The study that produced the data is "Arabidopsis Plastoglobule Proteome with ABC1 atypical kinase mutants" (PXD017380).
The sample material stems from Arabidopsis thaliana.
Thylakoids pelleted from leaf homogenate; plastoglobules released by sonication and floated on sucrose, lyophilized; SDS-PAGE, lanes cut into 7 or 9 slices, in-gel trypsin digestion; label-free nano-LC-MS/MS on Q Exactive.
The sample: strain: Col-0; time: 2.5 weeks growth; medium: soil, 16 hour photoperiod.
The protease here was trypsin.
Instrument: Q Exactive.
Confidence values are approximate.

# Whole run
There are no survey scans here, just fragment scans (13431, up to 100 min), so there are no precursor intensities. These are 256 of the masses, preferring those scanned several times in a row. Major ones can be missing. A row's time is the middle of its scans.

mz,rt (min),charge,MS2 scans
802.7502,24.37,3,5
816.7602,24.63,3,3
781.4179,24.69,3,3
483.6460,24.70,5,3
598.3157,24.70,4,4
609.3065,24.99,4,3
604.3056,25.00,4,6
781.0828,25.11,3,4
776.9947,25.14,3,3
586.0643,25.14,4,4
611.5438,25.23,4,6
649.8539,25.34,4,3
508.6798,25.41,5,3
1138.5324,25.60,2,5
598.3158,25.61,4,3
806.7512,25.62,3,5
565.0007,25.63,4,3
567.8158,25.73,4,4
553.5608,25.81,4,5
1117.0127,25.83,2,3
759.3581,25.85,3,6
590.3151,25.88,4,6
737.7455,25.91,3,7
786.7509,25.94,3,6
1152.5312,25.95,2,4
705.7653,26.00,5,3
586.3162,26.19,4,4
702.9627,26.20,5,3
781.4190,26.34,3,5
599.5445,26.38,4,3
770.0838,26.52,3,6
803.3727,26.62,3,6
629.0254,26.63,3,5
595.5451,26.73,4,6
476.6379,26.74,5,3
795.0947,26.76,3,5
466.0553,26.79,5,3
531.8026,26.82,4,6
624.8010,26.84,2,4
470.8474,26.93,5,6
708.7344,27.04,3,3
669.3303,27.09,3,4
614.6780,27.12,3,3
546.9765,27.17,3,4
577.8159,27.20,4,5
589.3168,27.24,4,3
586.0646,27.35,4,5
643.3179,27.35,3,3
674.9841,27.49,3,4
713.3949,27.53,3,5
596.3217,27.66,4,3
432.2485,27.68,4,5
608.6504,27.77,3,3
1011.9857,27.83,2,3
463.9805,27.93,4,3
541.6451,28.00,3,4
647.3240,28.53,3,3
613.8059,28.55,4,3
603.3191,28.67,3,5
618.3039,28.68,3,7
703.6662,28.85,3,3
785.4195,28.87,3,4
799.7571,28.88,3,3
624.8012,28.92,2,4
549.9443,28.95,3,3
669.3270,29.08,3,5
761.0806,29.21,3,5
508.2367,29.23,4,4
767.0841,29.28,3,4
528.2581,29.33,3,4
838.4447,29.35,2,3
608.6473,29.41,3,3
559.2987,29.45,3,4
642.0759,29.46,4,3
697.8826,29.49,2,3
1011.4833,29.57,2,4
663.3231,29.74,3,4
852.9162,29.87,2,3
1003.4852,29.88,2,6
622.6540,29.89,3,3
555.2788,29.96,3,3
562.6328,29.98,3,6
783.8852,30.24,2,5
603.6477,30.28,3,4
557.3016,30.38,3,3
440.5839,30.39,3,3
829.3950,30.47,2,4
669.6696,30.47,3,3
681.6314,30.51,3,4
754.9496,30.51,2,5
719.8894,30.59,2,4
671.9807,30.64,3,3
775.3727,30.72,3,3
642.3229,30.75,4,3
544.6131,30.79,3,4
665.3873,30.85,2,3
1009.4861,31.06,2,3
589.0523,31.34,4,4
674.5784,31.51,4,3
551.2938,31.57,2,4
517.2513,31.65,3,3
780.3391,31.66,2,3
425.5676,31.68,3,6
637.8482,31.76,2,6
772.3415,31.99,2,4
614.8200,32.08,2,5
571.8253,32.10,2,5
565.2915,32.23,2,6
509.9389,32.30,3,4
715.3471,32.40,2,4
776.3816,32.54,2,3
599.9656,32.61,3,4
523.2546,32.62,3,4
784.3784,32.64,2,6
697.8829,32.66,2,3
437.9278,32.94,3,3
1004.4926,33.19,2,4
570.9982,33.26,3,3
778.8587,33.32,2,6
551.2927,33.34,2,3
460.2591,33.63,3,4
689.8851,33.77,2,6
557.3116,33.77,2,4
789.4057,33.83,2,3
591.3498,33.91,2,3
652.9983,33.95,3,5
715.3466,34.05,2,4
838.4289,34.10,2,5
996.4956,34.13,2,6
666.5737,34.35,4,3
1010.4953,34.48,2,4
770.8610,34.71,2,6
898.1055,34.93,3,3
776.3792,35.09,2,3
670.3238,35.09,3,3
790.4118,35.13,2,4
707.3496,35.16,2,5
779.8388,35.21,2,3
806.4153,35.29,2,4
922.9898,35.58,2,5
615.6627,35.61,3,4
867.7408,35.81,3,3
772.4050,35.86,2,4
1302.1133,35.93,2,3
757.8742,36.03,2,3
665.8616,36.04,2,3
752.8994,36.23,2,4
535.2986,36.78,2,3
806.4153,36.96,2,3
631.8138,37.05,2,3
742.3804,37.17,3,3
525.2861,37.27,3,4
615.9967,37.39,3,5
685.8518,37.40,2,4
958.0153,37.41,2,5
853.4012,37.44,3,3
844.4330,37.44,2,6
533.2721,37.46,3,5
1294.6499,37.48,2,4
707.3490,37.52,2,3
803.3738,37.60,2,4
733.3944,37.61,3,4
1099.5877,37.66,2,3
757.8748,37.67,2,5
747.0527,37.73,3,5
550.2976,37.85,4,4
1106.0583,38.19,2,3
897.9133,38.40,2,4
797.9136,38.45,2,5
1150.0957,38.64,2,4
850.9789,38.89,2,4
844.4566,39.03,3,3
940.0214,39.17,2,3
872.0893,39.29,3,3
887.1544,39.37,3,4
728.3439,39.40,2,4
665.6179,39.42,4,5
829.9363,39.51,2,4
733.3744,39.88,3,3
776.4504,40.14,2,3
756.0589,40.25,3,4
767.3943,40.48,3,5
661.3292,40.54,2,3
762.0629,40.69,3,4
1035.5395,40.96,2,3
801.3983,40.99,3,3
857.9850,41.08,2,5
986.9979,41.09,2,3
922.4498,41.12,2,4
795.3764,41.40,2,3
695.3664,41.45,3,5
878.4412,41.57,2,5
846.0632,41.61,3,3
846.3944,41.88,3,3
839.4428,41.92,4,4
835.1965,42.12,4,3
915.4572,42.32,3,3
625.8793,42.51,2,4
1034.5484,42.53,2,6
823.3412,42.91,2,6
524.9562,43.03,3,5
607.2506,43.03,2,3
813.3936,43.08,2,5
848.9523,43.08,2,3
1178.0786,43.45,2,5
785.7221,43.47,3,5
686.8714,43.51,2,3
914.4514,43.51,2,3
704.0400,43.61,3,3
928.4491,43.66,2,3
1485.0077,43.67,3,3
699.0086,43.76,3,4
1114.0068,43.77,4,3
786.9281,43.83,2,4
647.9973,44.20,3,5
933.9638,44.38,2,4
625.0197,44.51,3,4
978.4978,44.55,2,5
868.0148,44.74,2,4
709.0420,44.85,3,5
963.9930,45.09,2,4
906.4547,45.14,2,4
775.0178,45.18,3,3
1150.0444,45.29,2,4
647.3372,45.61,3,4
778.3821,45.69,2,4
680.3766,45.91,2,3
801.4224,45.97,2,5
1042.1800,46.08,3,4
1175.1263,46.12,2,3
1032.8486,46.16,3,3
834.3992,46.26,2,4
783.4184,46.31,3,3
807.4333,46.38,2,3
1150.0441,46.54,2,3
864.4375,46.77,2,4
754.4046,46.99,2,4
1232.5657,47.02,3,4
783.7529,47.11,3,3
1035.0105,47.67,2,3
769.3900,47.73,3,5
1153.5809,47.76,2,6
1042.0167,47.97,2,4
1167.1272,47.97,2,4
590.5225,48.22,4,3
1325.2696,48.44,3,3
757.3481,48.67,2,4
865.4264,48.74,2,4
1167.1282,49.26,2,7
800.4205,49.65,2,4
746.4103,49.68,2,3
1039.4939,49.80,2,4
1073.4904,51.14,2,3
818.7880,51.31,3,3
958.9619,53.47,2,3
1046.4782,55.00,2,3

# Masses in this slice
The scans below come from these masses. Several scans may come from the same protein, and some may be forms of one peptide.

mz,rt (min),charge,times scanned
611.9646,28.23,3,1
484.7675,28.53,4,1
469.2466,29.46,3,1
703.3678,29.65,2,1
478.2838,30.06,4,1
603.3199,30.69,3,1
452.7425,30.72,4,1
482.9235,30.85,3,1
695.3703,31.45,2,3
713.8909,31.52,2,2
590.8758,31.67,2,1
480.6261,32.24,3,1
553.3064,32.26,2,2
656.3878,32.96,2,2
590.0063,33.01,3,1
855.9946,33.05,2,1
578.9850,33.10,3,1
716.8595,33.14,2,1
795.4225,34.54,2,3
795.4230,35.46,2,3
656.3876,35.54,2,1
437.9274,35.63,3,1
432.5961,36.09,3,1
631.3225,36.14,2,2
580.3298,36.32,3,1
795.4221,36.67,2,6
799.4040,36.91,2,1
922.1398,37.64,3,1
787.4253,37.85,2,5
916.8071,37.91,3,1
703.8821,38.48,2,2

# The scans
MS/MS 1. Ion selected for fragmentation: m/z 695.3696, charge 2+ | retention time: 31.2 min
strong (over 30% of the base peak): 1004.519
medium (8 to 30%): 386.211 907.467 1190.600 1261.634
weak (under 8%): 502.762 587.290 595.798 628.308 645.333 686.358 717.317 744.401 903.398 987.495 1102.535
Ions assigned: 645.333 y5, 744.401 y6 +V, 907.467 y7 +Y, 1004.519 y8 +P, 502.762 y8++, 1190.600 y9 +W, 595.798 y9++, 1261.634 y10 +A, 1102.535 b9, 628.308 y5-NH3, 587.290 y9-NH3++, 686.358 parent-H2O++, 717.317 PYVQND internal
Interpretation: KAWPYVQNDLR
Assignment confidence: 99%
From: Oxygen-evolving enhancer protein 3-1, chloroplastic (PSBQ1, Q9XFT3) (or a close relative)

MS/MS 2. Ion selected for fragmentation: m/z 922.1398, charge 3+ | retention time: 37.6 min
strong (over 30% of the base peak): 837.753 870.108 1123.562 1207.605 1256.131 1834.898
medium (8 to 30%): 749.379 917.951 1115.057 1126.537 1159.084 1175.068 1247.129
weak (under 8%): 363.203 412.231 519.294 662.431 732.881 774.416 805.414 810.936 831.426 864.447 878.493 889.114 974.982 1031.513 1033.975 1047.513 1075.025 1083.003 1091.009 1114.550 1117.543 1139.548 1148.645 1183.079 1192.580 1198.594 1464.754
Ions assigned: no ion series assigned
Interpretation: no confident match

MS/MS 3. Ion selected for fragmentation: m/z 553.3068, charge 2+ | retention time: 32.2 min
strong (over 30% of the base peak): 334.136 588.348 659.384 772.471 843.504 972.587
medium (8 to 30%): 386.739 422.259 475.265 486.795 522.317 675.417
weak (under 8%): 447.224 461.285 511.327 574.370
Ions assigned: 475.265 y3 +K[Carbamidomethyl]DR, 588.348 y4 +L, 659.384 y5 +A, 772.471 y6 +L, 386.739 y6++, 843.504 y7 +A, 422.259 y7++, 334.136 b3 +DFA, 447.224 b4 +L
Interpretation: DFALALK[Carbamidomethyl]DR
Assignment confidence: 70%
Next best: another sequence or form - 30%
From: Oxygen-evolving enhancer protein 3-1, chloroplastic (PSBQ1, Q9XFT3), if the peptide is right

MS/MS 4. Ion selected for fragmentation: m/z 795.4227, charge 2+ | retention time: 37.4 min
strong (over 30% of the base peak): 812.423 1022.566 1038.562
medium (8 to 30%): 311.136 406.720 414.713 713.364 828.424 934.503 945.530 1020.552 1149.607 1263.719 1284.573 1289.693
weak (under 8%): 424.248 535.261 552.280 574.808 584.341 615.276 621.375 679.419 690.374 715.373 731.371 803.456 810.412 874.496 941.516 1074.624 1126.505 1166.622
Ions assigned: 715.373 y7, 828.424 y8 +P[Oxidation], 414.713 y8++, 941.516 y9 +L, 1038.562 y10 +P, 1166.622 y11 +Q, 311.136 b2 +FY, 552.280 b4 +LQ, 810.412 y8-H2O, 1020.552 y10-H2O, 1149.607 y11-NH3, 574.808 y11-H2O++, 713.364 y13-NH3++, 535.261 b4-NH3
Interpretation: FYLQPLP[Oxidation]PTEAAAR
Assignment confidence: 20%
Next best: FYLQPLPP[Oxidation]TEAAAR - 20%; another sequence or form - 60%
The doubt is over which residue is modified.
From: Oxygen-evolving enhancer protein 3-1, chloroplastic (PSBQ1, Q9XFT3), if the peptide is right

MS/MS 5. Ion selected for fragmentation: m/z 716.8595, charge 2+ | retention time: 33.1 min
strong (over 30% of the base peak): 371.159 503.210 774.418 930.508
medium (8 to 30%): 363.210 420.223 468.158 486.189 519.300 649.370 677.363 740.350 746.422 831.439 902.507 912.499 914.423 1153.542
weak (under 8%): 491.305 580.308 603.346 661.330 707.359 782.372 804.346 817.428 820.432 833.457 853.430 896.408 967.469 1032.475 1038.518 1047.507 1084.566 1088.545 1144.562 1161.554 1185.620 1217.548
Ions assigned: 503.210 y5, 914.423 y10, 519.300 b6, 817.428 b10, 930.508 b11 +L, 1084.566 b13 +PG, 1185.620 b14 +T, 486.189 y5-NH3, 896.408 y10-H2O, 1161.554 y13-H2O, 912.499 b11-H2O, 902.507 a11, 371.159 PGTD internal
Interpretation: VGPPPAPSGGLPGTDN
Assignment confidence: 90%
From: a variant or close relative of Oxygen-evolving enhancer protein 3-1, chloroplastic (PSBQ1, Q9XFT3)

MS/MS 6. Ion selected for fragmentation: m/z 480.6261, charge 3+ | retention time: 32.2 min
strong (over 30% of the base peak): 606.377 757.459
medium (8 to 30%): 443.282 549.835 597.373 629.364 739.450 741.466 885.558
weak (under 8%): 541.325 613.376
Ions assigned: 757.459 y6, 885.558 y7 +K, 443.282 y7++, 549.835 y9++ +NV, 606.377 y10++ +I, 739.450 y6-H2O, 541.325 y9-NH3++, 597.373 y10-H2O++
Interpretation: DIINVKP[Oxidation]LIDRK
Assignment confidence: 35%
Next best: another sequence or form - 65%
From: Oxygen-evolving enhancer protein 3-1, chloroplastic (PSBQ1, Q9XFT3), if the peptide is right

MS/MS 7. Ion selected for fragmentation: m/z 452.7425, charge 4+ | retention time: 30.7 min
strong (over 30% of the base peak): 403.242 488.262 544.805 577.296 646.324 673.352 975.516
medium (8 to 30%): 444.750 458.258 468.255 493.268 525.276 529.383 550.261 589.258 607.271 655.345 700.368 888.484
Ions assigned: 673.352 y5, 888.484 y7 +SK, 444.750 y7++, 975.516 y8 +S, 488.262 y8++, 544.805 y9++ +I, 607.271 b5, 655.345 y5-H2O
Interpretation: YDLNTIISSKPK[Carbamidomethyl]DEK
Assignment confidence: 30%
Next best: YDLNTIISSKPKDE[Carbamidomethyl]K - 5%; another sequence or form - 65%
The doubt is over which residue is modified.
From: Oxygen-evolving enhancer protein 3-1, chloroplastic (PSBQ1, Q9XFT3), if the peptide is right

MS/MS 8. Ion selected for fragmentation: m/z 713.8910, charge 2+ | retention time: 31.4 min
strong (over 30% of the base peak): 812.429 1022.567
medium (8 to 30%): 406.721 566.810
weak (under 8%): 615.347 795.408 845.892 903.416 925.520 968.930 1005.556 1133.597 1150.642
Ions assigned: 812.429 y8, 406.721 y8++, 925.520 y9 +L, 1022.567 y10 +P, 1150.642 y11 +Q, 615.347 b5, 795.408 y8-NH3, 1005.556 y10-NH3, 1133.597 y11-NH3, 566.810 y11-H2O++
Interpretation: YLQPLPPTEAAAR
Assignment confidence: 90%
From: Oxygen-evolving enhancer protein 3-1, chloroplastic (PSBQ1, Q9XFT3)

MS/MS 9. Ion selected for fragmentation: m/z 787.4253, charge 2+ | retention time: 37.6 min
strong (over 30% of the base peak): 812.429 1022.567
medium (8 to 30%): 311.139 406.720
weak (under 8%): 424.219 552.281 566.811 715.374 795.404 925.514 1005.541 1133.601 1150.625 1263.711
Against scan 8, the neutral mass is about 147.07 Da heavier. Shared peaks include that scan's y8, y8++, y9, y10 and y11.
Ions assigned: 715.374 y7, 812.429 y8 +P, 406.720 y8++, 925.514 y9 +L, 1022.567 y10 +P, 1150.625 y11 +Q, 1263.711 y12 +L, 311.139 b2 +FY, 424.219 b3 +L, 552.281 b4 +Q, 795.404 y8-NH3, 1005.541 y10-NH3, 1133.601 y11-NH3, 566.811 y11-H2O++
Interpretation: FYLQPLPPTEAAAR
Assignment confidence: 90%
From: Oxygen-evolving enhancer protein 3-1, chloroplastic (PSBQ1, Q9XFT3)

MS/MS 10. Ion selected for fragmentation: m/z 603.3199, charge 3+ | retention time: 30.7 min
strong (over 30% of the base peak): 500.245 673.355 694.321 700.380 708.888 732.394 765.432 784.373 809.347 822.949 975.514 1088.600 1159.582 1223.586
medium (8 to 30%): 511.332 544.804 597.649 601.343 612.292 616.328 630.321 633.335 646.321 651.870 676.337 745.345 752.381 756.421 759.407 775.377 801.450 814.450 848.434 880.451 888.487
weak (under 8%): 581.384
Ions assigned: 673.355 y5, 801.450 y6 +K, 888.487 y7 +S, 975.514 y8 +S, 1088.600 y9 +I, 544.804 y9++, 601.343 y10++ +I, 651.870 y11++ +T, 708.888 y12++ +N, 765.432 y13++ +L, 822.949 y14++ +D, 700.380 b12-H2O++, 597.649 parent-NH3+++
Interpretation: YDLNTIISSKPK[Carbamidomethyl]DEK
Assignment confidence: 55%
Next best: YDLNTIISSKPKDE[Carbamidomethyl]K - 10%; YDLNTIISSKPKDEK[Carbamidomethyl] - 5%; another sequence or form - 30%
The doubt is over which residue is modified.
From: Oxygen-evolving enhancer protein 3-1, chloroplastic (PSBQ1, Q9XFT3), if the peptide is right

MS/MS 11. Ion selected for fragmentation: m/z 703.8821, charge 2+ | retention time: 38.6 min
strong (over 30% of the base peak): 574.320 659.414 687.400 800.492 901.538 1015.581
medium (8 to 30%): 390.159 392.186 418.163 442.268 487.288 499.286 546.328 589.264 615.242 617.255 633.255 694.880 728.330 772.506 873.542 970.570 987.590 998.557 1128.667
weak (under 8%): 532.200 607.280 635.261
Ions assigned: 487.288 y4, 574.320 y5 +S, 687.400 y6 +I, 800.492 y7 +I, 901.538 y8 +T, 1015.581 y9 +N, 1128.667 y10 +L, 392.186 b3 +YDL, 607.280 b5 +NT, 442.268 y8-H2O++, 998.557 y9-NH3, 499.286 y9-H2O++, 589.264 b5-H2O, 694.880 parent-H2O++
Interpretation: YDLNTIISSK[Formyl]PK
Assignment confidence: 75%
Next best: YDLNTIISS[Formyl]KPK - 10%; another sequence or form - 15%
The doubt is over which residue is modified.
From: Oxygen-evolving enhancer protein 3-1, chloroplastic (PSBQ1, Q9XFT3)

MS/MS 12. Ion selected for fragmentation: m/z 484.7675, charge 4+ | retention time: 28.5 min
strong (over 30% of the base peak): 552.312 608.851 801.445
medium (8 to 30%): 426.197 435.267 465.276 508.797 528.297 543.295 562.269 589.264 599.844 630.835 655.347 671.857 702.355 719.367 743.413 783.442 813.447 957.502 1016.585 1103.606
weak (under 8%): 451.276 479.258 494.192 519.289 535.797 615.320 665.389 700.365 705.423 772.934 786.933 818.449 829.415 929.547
Ions assigned: 801.445 y6, 929.547 y7 +K, 465.276 y7++, 1016.585 y8 +S, 508.797 y8++, 1103.606 y9 +S, 552.312 y9++, 608.851 y10++ +I, 665.389 y11++ +I, 772.934 y13++ +NT, 783.442 y6-H2O, 543.295 y9-H2O++, 599.844 y10-H2O++, 589.264 b5-H2O, 702.355 b6-H2O, 655.347 PK[Carbamidomethyl]DEK internal
Interpretation: YDLNTIISSKPK[Carbamidomethyl]DEKK
Assignment confidence: 25%
Next best: YDLNTIISSKPKDEK[Carbamidomethyl]K - 10%; another sequence or form - 65%
The doubt is over which residue is modified.
From: Oxygen-evolving enhancer protein 3-1, chloroplastic (PSBQ1, Q9XFT3), if the peptide is right

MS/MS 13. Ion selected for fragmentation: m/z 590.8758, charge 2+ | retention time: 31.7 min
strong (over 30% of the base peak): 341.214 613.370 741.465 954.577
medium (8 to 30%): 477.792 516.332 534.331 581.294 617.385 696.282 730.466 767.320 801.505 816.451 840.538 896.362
Ions assigned: 613.370 y5, 741.465 y6 +K, 840.538 y7 +V, 954.577 y8 +N, 477.792 y8++, 534.331 y9++ +I
Interpretation: IINVKPLIDR
Assignment confidence: 99%
From: Oxygen-evolving enhancer protein 3-1, chloroplastic (PSBQ1, Q9XFT3)

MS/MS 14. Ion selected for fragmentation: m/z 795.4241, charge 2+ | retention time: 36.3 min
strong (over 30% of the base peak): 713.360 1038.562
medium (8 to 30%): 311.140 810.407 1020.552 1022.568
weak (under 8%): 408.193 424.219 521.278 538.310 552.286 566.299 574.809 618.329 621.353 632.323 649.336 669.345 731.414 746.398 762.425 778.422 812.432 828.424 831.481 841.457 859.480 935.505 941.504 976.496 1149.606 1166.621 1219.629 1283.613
Compared with scan 9, this peptide measures about 16.00 Da heavier. Recurring here: scan 9's b2, b3 and b4. Moved by the same mass: that scan's y8 to 828.424, y9 to 941.504, y10 to 1038.562, y11 to 1166.621.
Ions assigned: 618.329 y6, 828.424 y8 +PP[Oxidation], 941.504 y9 +L, 1038.562 y10 +P, 1166.621 y11 +Q, 311.140 b2 +FY, 424.219 b3 +L, 552.286 b4 +Q, 649.336 b5 +P, 762.425 b6 +L, 859.480 b7 +P, 713.360 y7-H2O, 810.407 y8-H2O, 1020.552 y10-H2O, 1149.606 y11-NH3, 574.809 y11-H2O++, 841.457 b7-H2O, 831.481 a7
Interpretation: FYLQPLPP[Oxidation]TEAAAR
Assignment confidence: 60%
Next best: FYLQPLP[Oxidation]PTEAAAR - 10%; another sequence or form - 30%
The doubt is over which residue is modified.
From: Oxygen-evolving enhancer protein 3-1, chloroplastic (PSBQ1, Q9XFT3), if the peptide is right

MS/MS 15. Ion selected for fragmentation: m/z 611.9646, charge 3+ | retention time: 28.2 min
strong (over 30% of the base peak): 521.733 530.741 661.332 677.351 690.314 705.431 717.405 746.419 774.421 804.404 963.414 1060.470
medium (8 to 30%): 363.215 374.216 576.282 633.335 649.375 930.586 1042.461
Ions assigned: 374.216 y3 +QAR, 576.282 y5 +SD, 690.314 y6 +N, 963.414 y9 +GTD, 1060.470 y10 +P, 530.741 y10++, 661.332 b8, 774.421 b9 +L, 1042.461 y10-H2O, 521.733 y10-H2O++, 633.335 a8, 746.419 a9
Interpretation: PPPAPSGGLPGTDNSDQAR
Assignment confidence: 90%
From: a variant or close relative of Oxygen-evolving enhancer protein 3-1, chloroplastic (PSBQ1, Q9XFT3)

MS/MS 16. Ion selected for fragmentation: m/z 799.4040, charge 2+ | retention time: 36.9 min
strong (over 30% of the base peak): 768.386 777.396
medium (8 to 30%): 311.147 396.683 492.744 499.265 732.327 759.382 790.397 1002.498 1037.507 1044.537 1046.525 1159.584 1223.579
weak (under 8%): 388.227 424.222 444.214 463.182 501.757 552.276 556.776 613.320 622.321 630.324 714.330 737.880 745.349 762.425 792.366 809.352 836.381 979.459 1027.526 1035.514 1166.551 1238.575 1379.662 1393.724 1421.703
Ions assigned: 388.227 y4, 836.381 y8, 1046.525 y10 +PL, 424.222 b3 +FYL, 552.276 b4 +Q, 762.425 b6 +PL, 790.397 parent-H2O++
Interpretation: FYLQPLPPTEAAAR, carrying an aluminium ion in place of three protons (+23.958 Da) at an undetermined site
Assignment confidence: 40%
Next best: another sequence or form - 60%
From: Oxygen-evolving enhancer protein 3-1, chloroplastic (PSBQ1, Q9XFT3), if the peptide is right

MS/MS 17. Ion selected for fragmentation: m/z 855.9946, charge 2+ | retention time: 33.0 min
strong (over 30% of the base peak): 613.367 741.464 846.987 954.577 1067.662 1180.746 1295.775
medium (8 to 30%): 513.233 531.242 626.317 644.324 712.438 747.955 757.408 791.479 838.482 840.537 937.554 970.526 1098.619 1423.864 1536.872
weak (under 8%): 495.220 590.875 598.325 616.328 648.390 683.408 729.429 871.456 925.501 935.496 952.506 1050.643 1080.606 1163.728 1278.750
Against scan 13, this peptide measures about 530.24 Da heavier. The peaks in common include scan 13's y5, y6, y7 and y8.
Ions assigned: 613.367 y5, 741.464 y6 +K, 840.537 y7 +V, 954.577 y8 +N, 1067.662 y9 +I, 1180.746 y10 +I, 590.875 y10++, 1295.775 y11 +D, 648.390 y11++, 1423.864 y12 +K, 712.438 y12++, 747.955 y13++ +A, 791.479 y14++ +S, 531.242 b5, 644.324 b6 +I, 757.408 b7 +I, 871.456 b8 +N, 970.526 b9 +V, 1098.619 b10 +K, 1536.872 b14, 937.554 y8-NH3, 1050.643 y9-NH3, 1163.728 y10-NH3, 1278.750 y11-NH3, 513.233 b5-H2O, 626.317 b6-H2O, 952.506 b9-H2O, 1080.606 b10-H2O, 616.328 a6, 846.987 parent-H2O++
Interpretation: ESAKDIINVKPLIDR
Assignment confidence: 99%
From: Oxygen-evolving enhancer protein 3-1, chloroplastic (PSBQ1, Q9XFT3)

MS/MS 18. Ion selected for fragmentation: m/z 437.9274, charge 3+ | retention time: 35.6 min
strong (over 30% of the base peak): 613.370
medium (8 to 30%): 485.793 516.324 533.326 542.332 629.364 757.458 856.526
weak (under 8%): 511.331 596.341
Ions assigned: 516.324 y4, 629.364 y5 +P[Oxidation], 757.458 y6 +K, 856.526 y7 +V, 485.793 y8++ +N, 542.332 y9++ +I, 533.326 y9-H2O++
Interpretation: DIINVKP[Oxidation]LIDR
Assignment confidence: 70%
Next best: another sequence or form - 30%
From: Oxygen-evolving enhancer protein 3-1, chloroplastic (PSBQ1, Q9XFT3), if the peptide is right

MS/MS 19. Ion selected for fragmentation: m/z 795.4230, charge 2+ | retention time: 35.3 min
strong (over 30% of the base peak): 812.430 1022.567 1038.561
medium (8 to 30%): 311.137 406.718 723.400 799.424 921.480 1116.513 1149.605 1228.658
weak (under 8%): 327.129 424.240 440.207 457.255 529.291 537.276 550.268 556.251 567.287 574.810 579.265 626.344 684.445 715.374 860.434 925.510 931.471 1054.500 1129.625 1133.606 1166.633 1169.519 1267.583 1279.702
Ions assigned: 715.374 y7, 812.430 y8 +P, 406.718 y8++, 925.510 y9 +L, 1038.561 y10 +P[Oxidation], 1166.633 y11 +Q, 1279.702 y12 +L, 311.137 b2 +FY, 1149.605 y11-NH3, 574.810 y11-H2O++
Interpretation: FYLQP[Oxidation]LPPTEAAAR
Assignment confidence: 35%
Next best: another sequence or form - 65%
From: Oxygen-evolving enhancer protein 3-1, chloroplastic (PSBQ1, Q9XFT3), if the peptide is right

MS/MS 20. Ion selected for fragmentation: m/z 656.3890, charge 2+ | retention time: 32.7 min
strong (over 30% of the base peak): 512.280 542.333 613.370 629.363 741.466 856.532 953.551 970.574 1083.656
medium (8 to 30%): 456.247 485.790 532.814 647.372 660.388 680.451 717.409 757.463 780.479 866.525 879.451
Ions assigned: 629.363 y5, 757.463 y6 +K, 856.532 y7 +V, 970.574 y8 +N, 485.790 y8++, 1083.656 y9 +I, 542.333 y9++, 456.247 b4, 953.551 y8-NH3
Interpretation: DIINVKP[Oxidation]LIDR
Assignment confidence: 60%
Next best: another sequence or form - 40%
From: Oxygen-evolving enhancer protein 3-1, chloroplastic (PSBQ1, Q9XFT3), if the peptide is right

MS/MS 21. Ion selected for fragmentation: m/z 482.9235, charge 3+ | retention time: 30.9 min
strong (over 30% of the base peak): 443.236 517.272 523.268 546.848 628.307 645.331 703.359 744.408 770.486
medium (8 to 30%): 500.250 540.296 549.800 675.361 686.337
Ions assigned: 517.272 y4, 645.331 y5 +Q, 744.408 y6 +V, 443.236 b3 +K[Carbamidomethyl]AW, 540.296 b4 +P, 703.359 b5 +Y, 500.250 y4-NH3, 628.307 y5-NH3, 523.268 b4-NH3, 686.337 b5-NH3, 675.361 a5
Interpretation: K[Carbamidomethyl]AWPYVQNDLR
Assignment confidence: 60%
Next best: [Carbamidomethyl]-KAWPYVQNDLR - 10%; another sequence or form - 30%
The doubt is over which residue is modified.
From: Oxygen-evolving enhancer protein 3-1, chloroplastic (PSBQ1, Q9XFT3) (or a close relative), if the peptide is right

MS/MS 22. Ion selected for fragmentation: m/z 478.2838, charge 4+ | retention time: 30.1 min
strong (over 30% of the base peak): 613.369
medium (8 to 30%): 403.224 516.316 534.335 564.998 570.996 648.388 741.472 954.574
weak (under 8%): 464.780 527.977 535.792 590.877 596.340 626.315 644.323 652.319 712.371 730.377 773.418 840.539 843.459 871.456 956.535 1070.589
Relative to scan 17, this peptide measures about 199.13 Da heavier. Shared peaks include scan 17's y5, y6, y7, y8, y10++ and y11++. Moved by the same mass: that scan's b5 to 730.377 (b7 here), b6 to 843.459 (b8 here), b7 to 956.535 (b9 here), b8 to 1070.589 (b10 here).
Ions assigned: 403.224 y3 +IDR, 516.316 y4 +L, 613.369 y5 +P, 741.472 y6 +K, 840.539 y7 +V, 954.574 y8 +N, 534.335 y9++ +I, 590.877 y10++ +I, 648.388 y11++ +D, 527.977 y14+++ +SAK, 570.996 y15+++ +E, 730.377 b7, 843.459 b8 +I, 956.535 b9 +I, 1070.589 b10 +N, 535.792 b10++, 596.340 y5-NH3, 712.371 b7-H2O
Interpretation: AKESAKDIINVKPLIDR
Assignment confidence: 99%
From: Oxygen-evolving enhancer protein 3-1, chloroplastic (PSBQ1, Q9XFT3)

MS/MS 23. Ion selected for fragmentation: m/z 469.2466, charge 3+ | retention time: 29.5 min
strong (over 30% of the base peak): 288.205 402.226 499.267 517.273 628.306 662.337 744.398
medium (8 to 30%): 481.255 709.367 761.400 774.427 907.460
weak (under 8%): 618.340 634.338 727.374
Ions assigned: 288.205 y2 +LR, 517.273 y4 +ND, 744.398 y6 +VQ, 907.460 y7 +Y, 499.267 b4, 662.337 b5 +Y, 761.400 b6 +V, 628.306 y5-NH3, 727.374 y6-NH3, 481.255 b4-H2O, 634.338 a5
Interpretation: KAW[Oxidation]PYVQNDLR
Assignment confidence: 55%
Next best: KAWP[Oxidation]YVQNDLR - 15%; another sequence or form - 30%
The doubt is over which residue is modified.
From: Oxygen-evolving enhancer protein 3-1, chloroplastic (PSBQ1, Q9XFT3) (or a close relative), if the peptide is right

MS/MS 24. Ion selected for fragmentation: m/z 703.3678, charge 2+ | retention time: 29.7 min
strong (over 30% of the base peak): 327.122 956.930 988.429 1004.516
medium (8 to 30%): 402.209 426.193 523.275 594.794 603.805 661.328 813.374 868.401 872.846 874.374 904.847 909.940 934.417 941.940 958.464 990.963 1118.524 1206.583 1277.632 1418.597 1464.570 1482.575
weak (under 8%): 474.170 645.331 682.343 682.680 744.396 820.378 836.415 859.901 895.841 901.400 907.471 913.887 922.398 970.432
Against scan 1, the neutral mass is about 16.00 Da heavier. The peaks in common include scan 1's y5, y6, y7 and y8. Moved by the same mass, divided by the ion's charge: that scan's b9 to 1118.524, y9 to 1206.583, y9++ to 603.805, y10 to 1277.632.
Ions assigned: 645.331 y5, 744.396 y6 +V, 907.471 y7 +Y, 1004.516 y8 +P, 1206.583 y9 +W[Oxidation], 603.805 y9++, 1277.632 y10 +A, 402.209 b3 +KAW[Oxidation], 1118.524 b9, 594.794 y9-H2O++
Interpretation: KAW[Oxidation]PYVQNDLR
Assignment confidence: 90%
From: Oxygen-evolving enhancer protein 3-1, chloroplastic (PSBQ1, Q9XFT3) (or a close relative)

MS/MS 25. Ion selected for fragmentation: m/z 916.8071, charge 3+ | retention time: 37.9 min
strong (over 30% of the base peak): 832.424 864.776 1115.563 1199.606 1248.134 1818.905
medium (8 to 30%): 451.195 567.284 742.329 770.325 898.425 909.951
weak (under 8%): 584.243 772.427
Ions assigned: 1818.905 y17, 909.951 y17++, 1115.563 y22++, 1199.606 y24++ +PA, 1248.134 y25++ +P, 832.424 y25+++, 864.776 y26+++ +P
Interpretation: VGPPPAPSGGLPGTDNSDQARDFALALK
Assignment confidence: 60%
Next best: another sequence or form - 40%
From: a variant or close relative of Oxygen-evolving enhancer protein 3-1, chloroplastic (PSBQ1, Q9XFT3), if the peptide is right

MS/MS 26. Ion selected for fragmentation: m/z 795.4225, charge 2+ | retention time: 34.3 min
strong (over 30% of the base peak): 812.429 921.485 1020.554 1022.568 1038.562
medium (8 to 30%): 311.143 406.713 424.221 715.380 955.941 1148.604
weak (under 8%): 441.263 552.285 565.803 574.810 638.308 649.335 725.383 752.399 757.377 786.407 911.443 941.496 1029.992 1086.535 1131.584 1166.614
Ions assigned: no ion series assigned
Interpretation: not identified

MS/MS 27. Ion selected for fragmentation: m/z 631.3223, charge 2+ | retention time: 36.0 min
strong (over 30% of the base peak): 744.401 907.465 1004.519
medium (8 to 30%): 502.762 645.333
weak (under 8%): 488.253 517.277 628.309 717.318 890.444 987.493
Compared with scan 1, the neutral mass is about 128.09 Da lighter. Shared peaks include scan 1's y5, y6, y7, y8 and y8++.
Ions assigned: 517.277 y4, 645.333 y5 +Q, 744.401 y6 +V, 907.465 y7 +Y, 1004.519 y8 +P, 502.762 y8++, 628.309 y5-NH3, 890.444 y7-NH3, 987.493 y8-NH3, 488.253 PYVQ internal, 717.318 PYVQND internal
Interpretation: AWPYVQNDLR
Assignment confidence: 99%
From: Oxygen-evolving enhancer protein 3-1, chloroplastic (PSBQ1, Q9XFT3) (or a close relative)

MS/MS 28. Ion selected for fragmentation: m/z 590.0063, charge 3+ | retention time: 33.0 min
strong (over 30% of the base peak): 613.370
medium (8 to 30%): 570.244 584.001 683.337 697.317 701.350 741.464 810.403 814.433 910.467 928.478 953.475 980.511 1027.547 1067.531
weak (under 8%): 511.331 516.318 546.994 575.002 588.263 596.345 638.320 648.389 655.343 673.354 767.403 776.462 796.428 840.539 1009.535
Against scan 17, the neutral mass is about 57.02 Da heavier. Shared peaks include scan 17's y5, y6, y7 and y11++. Moved by the same mass: scan 17's b5 to 588.263, b6 to 701.350, b7 to 814.433, b8 to 928.478, b9 to 1027.547.
Ions assigned: 516.318 y4, 613.370 y5 +P, 741.464 y6 +K, 840.539 y7 +V, 648.389 y11++, 776.462 y13++ +AK[Carbamidomethyl], 546.994 y14+++ +S, 588.263 b5, 701.350 b6 +I, 814.433 b7 +I, 928.478 b8 +N, 1027.547 b9 +V, 596.345 y5-NH3, 683.337 b6-H2O, 796.428 b7-H2O, 910.467 b8-H2O, 1009.535 b9-H2O, 673.354 a6, 584.001 parent-H2O+++
Interpretation: ESAK[Carbamidomethyl]DIINVKPLIDR
Assignment confidence: 65%
Next best: another sequence or form - 35%
From: Oxygen-evolving enhancer protein 3-1, chloroplastic (PSBQ1, Q9XFT3), if the peptide is right

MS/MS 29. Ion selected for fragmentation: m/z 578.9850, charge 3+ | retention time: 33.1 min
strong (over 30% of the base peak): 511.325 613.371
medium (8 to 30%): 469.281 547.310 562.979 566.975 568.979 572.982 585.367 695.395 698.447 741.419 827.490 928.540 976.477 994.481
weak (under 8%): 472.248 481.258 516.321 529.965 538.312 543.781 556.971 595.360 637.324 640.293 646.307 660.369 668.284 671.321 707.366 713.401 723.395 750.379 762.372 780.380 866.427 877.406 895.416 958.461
Against scan 17, the neutral mass is about 23.96 Da heavier. Shared peaks include scan 17's y5. Shifted by that mass, divided by the ion's charge: that scan's b6 to 668.284, b8 to 895.416, b9 to 994.481, y11++ to 660.369.
Ions assigned: 516.321 y4, 613.371 y5 +P, 660.369 y11++, 668.284 b6, 895.416 b8 +IN, 994.481 b9 +V, 723.395 b13++, 595.360 y5-H2O, 469.281 y8-NH3++, 877.406 b8-H2O, 976.477 b9-H2O, 640.293 a6, 572.982 parent-H2O+++
Interpretation: ESAKDIINVKPLIDR + an aluminium ion in place of three protons (+23.958 Da) (site open)
Assignment confidence: 90%
From: Oxygen-evolving enhancer protein 3-1, chloroplastic (PSBQ1, Q9XFT3)

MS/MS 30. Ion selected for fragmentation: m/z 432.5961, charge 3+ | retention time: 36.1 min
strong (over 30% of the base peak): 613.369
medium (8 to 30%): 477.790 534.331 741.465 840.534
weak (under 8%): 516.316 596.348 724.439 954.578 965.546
Compared with scan 13, the neutral mass is about 115.03 Da heavier. Recurring here: scan 13's y5, y6, y7, y8, y8++ and y9++.
Ions assigned: 516.316 y4, 613.369 y5 +P, 741.465 y6 +K, 840.534 y7 +V, 954.578 y8 +N, 477.790 y8++, 534.331 y9++ +I, 596.348 y5-NH3, 724.439 y6-NH3
Interpretation: DIINVKPLIDR
Assignment confidence: 99%
From: Oxygen-evolving enhancer protein 3-1, chloroplastic (PSBQ1, Q9XFT3)

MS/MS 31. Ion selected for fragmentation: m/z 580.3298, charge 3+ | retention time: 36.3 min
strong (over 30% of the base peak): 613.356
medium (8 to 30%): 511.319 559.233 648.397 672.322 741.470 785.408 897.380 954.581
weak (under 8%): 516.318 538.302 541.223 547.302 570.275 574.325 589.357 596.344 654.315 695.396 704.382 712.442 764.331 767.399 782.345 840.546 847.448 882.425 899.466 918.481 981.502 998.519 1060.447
Ions assigned: 516.318 y4, 613.356 y5 +P, 741.470 y6 +K, 840.546 y7 +V, 954.581 y8 +N, 648.397 y11++ +DII, 712.442 y12++ +K, 559.233 b5, 672.322 b6 +I, 785.408 b7 +I, 899.466 b8 +N, 998.519 b9 +V, 596.344 y5-NH3, 541.223 b5-H2O, 654.315 b6-H2O, 767.399 b7-H2O, 882.425 b8-NH3, 981.502 b9-NH3, 574.325 parent-H2O+++
Interpretation: ES[Formyl]AKDIINVKPLIDR
Assignment confidence: 50%
Next best: [Formyl]-ESAKDIINVKPLIDR - 40%; another sequence or form - 10%
The doubt is over which residue is modified.
From: Oxygen-evolving enhancer protein 3-1, chloroplastic (PSBQ1, Q9XFT3)

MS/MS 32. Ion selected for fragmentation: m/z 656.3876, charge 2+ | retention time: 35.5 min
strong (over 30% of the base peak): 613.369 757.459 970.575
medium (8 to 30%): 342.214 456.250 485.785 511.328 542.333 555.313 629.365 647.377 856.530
Against scan 30, the neutral mass is about 15.99 Da heavier. Shifted by that mass, divided by the ion's charge: that scan's y5 to 629.365, y6 to 757.459, y7 to 856.530, y8 to 970.575, y8++ to 485.785.
Ions assigned: 629.365 y5, 757.459 y6 +K, 856.530 y7 +V, 970.575 y8 +N, 485.785 y8++, 542.333 y9++ +I, 456.250 b4, 555.313 b5 +V, 342.214 b6++ +K, 647.377 parent-H2O++
Interpretation: DIINVKP[Oxidation]LIDR
Assignment confidence: 70%
Next best: another sequence or form - 30%
From: Oxygen-evolving enhancer protein 3-1, chloroplastic (PSBQ1, Q9XFT3), if the peptide is right

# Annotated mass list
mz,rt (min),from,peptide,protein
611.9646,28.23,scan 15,PPPAPSGGLPGTDNSDQAR,a variant or close relative of PSBQ1
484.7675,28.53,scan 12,YDLNTIISSKPK[Carbamidomethyl]DEKK (only a guess),"PSBQ1, if the peptide is right"
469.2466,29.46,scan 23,KAW[Oxidation]PYVQNDLR (uncertain),"PSBQ1 (or a close relative), if the peptide is right"
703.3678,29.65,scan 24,KAW[Oxidation]PYVQNDLR,PSBQ1 (or a close relative)
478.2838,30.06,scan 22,AKESAKDIINVKPLIDR,PSBQ1
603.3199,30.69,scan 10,YDLNTIISSKPK[Carbamidomethyl]DEK (uncertain),"PSBQ1, if the peptide is right"
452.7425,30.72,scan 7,YDLNTIISSKPK[Carbamidomethyl]DEK (only a guess),"PSBQ1, if the peptide is right"
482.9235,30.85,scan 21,K[Carbamidomethyl]AWPYVQNDLR (uncertain),"PSBQ1 (or a close relative), if the peptide is right"
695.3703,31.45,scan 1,KAWPYVQNDLR,PSBQ1 (or a close relative)
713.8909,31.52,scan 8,YLQPLPPTEAAAR,PSBQ1
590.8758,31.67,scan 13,IINVKPLIDR,PSBQ1
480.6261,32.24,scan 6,DIINVKP[Oxidation]LIDRK (only a guess),"PSBQ1, if the peptide is right"
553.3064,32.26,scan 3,DFALALK[Carbamidomethyl]DR (uncertain),"PSBQ1, if the peptide is right"
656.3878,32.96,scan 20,DIINVKP[Oxidation]LIDR (uncertain),"PSBQ1, if the peptide is right"
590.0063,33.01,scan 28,ESAK[Carbamidomethyl]DIINVKPLIDR (uncertain),"PSBQ1, if the peptide is right"
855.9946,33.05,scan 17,ESAKDIINVKPLIDR,PSBQ1
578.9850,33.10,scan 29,"ESAKDIINVKPLIDR plus an aluminium ion in place of three protons (+23.958 Da), site not determined",PSBQ1
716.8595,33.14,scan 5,VGPPPAPSGGLPGTDN,a variant or close relative of PSBQ1
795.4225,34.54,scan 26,unknown,-
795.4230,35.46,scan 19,FYLQP[Oxidation]LPPTEAAAR (only a guess),"PSBQ1, if the peptide is right"
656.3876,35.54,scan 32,DIINVKP[Oxidation]LIDR (uncertain),"PSBQ1, if the peptide is right"
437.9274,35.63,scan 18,DIINVKP[Oxidation]LIDR (uncertain),"PSBQ1, if the peptide is right"
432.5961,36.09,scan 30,DIINVKPLIDR,PSBQ1
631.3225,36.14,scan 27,AWPYVQNDLR,PSBQ1 (or a close relative)
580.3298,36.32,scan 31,ES[Formyl]AKDIINVKPLIDR (site uncertain),PSBQ1
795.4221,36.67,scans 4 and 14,FYLQPLPP[Oxidation]TEAAAR (uncertain),"PSBQ1, if the peptide is right"
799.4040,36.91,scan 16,"FYLQPLPPTEAAAR, carrying an aluminium ion in place of three protons (+23.958 Da) at an undetermined site (only a guess)","PSBQ1, if the peptide is right"
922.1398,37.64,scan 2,unknown,-
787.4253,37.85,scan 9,FYLQPLPPTEAAAR,PSBQ1
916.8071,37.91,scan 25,VGPPPAPSGGLPGTDNSDQARDFALALK (uncertain),"a variant or close relative of PSBQ1, if the peptide is right"
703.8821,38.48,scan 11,YDLNTIISSK[Formyl]PK (site uncertain),PSBQ1

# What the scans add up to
- Scans 1, 5, 8, 9, 11, 13, 15, 17, 22, 24, 27, 29, 30 and 31: 11 peptides of Oxygen-evolving enhancer protein 3-1, chloroplastic (PSBQ1, Q9XFT3) or of its close relatives. Scans 3, 4, 6, 7, 10, 12, 14, 16, 18, 19, 20, 21, 23, 25, 28 and 32 may belong here too.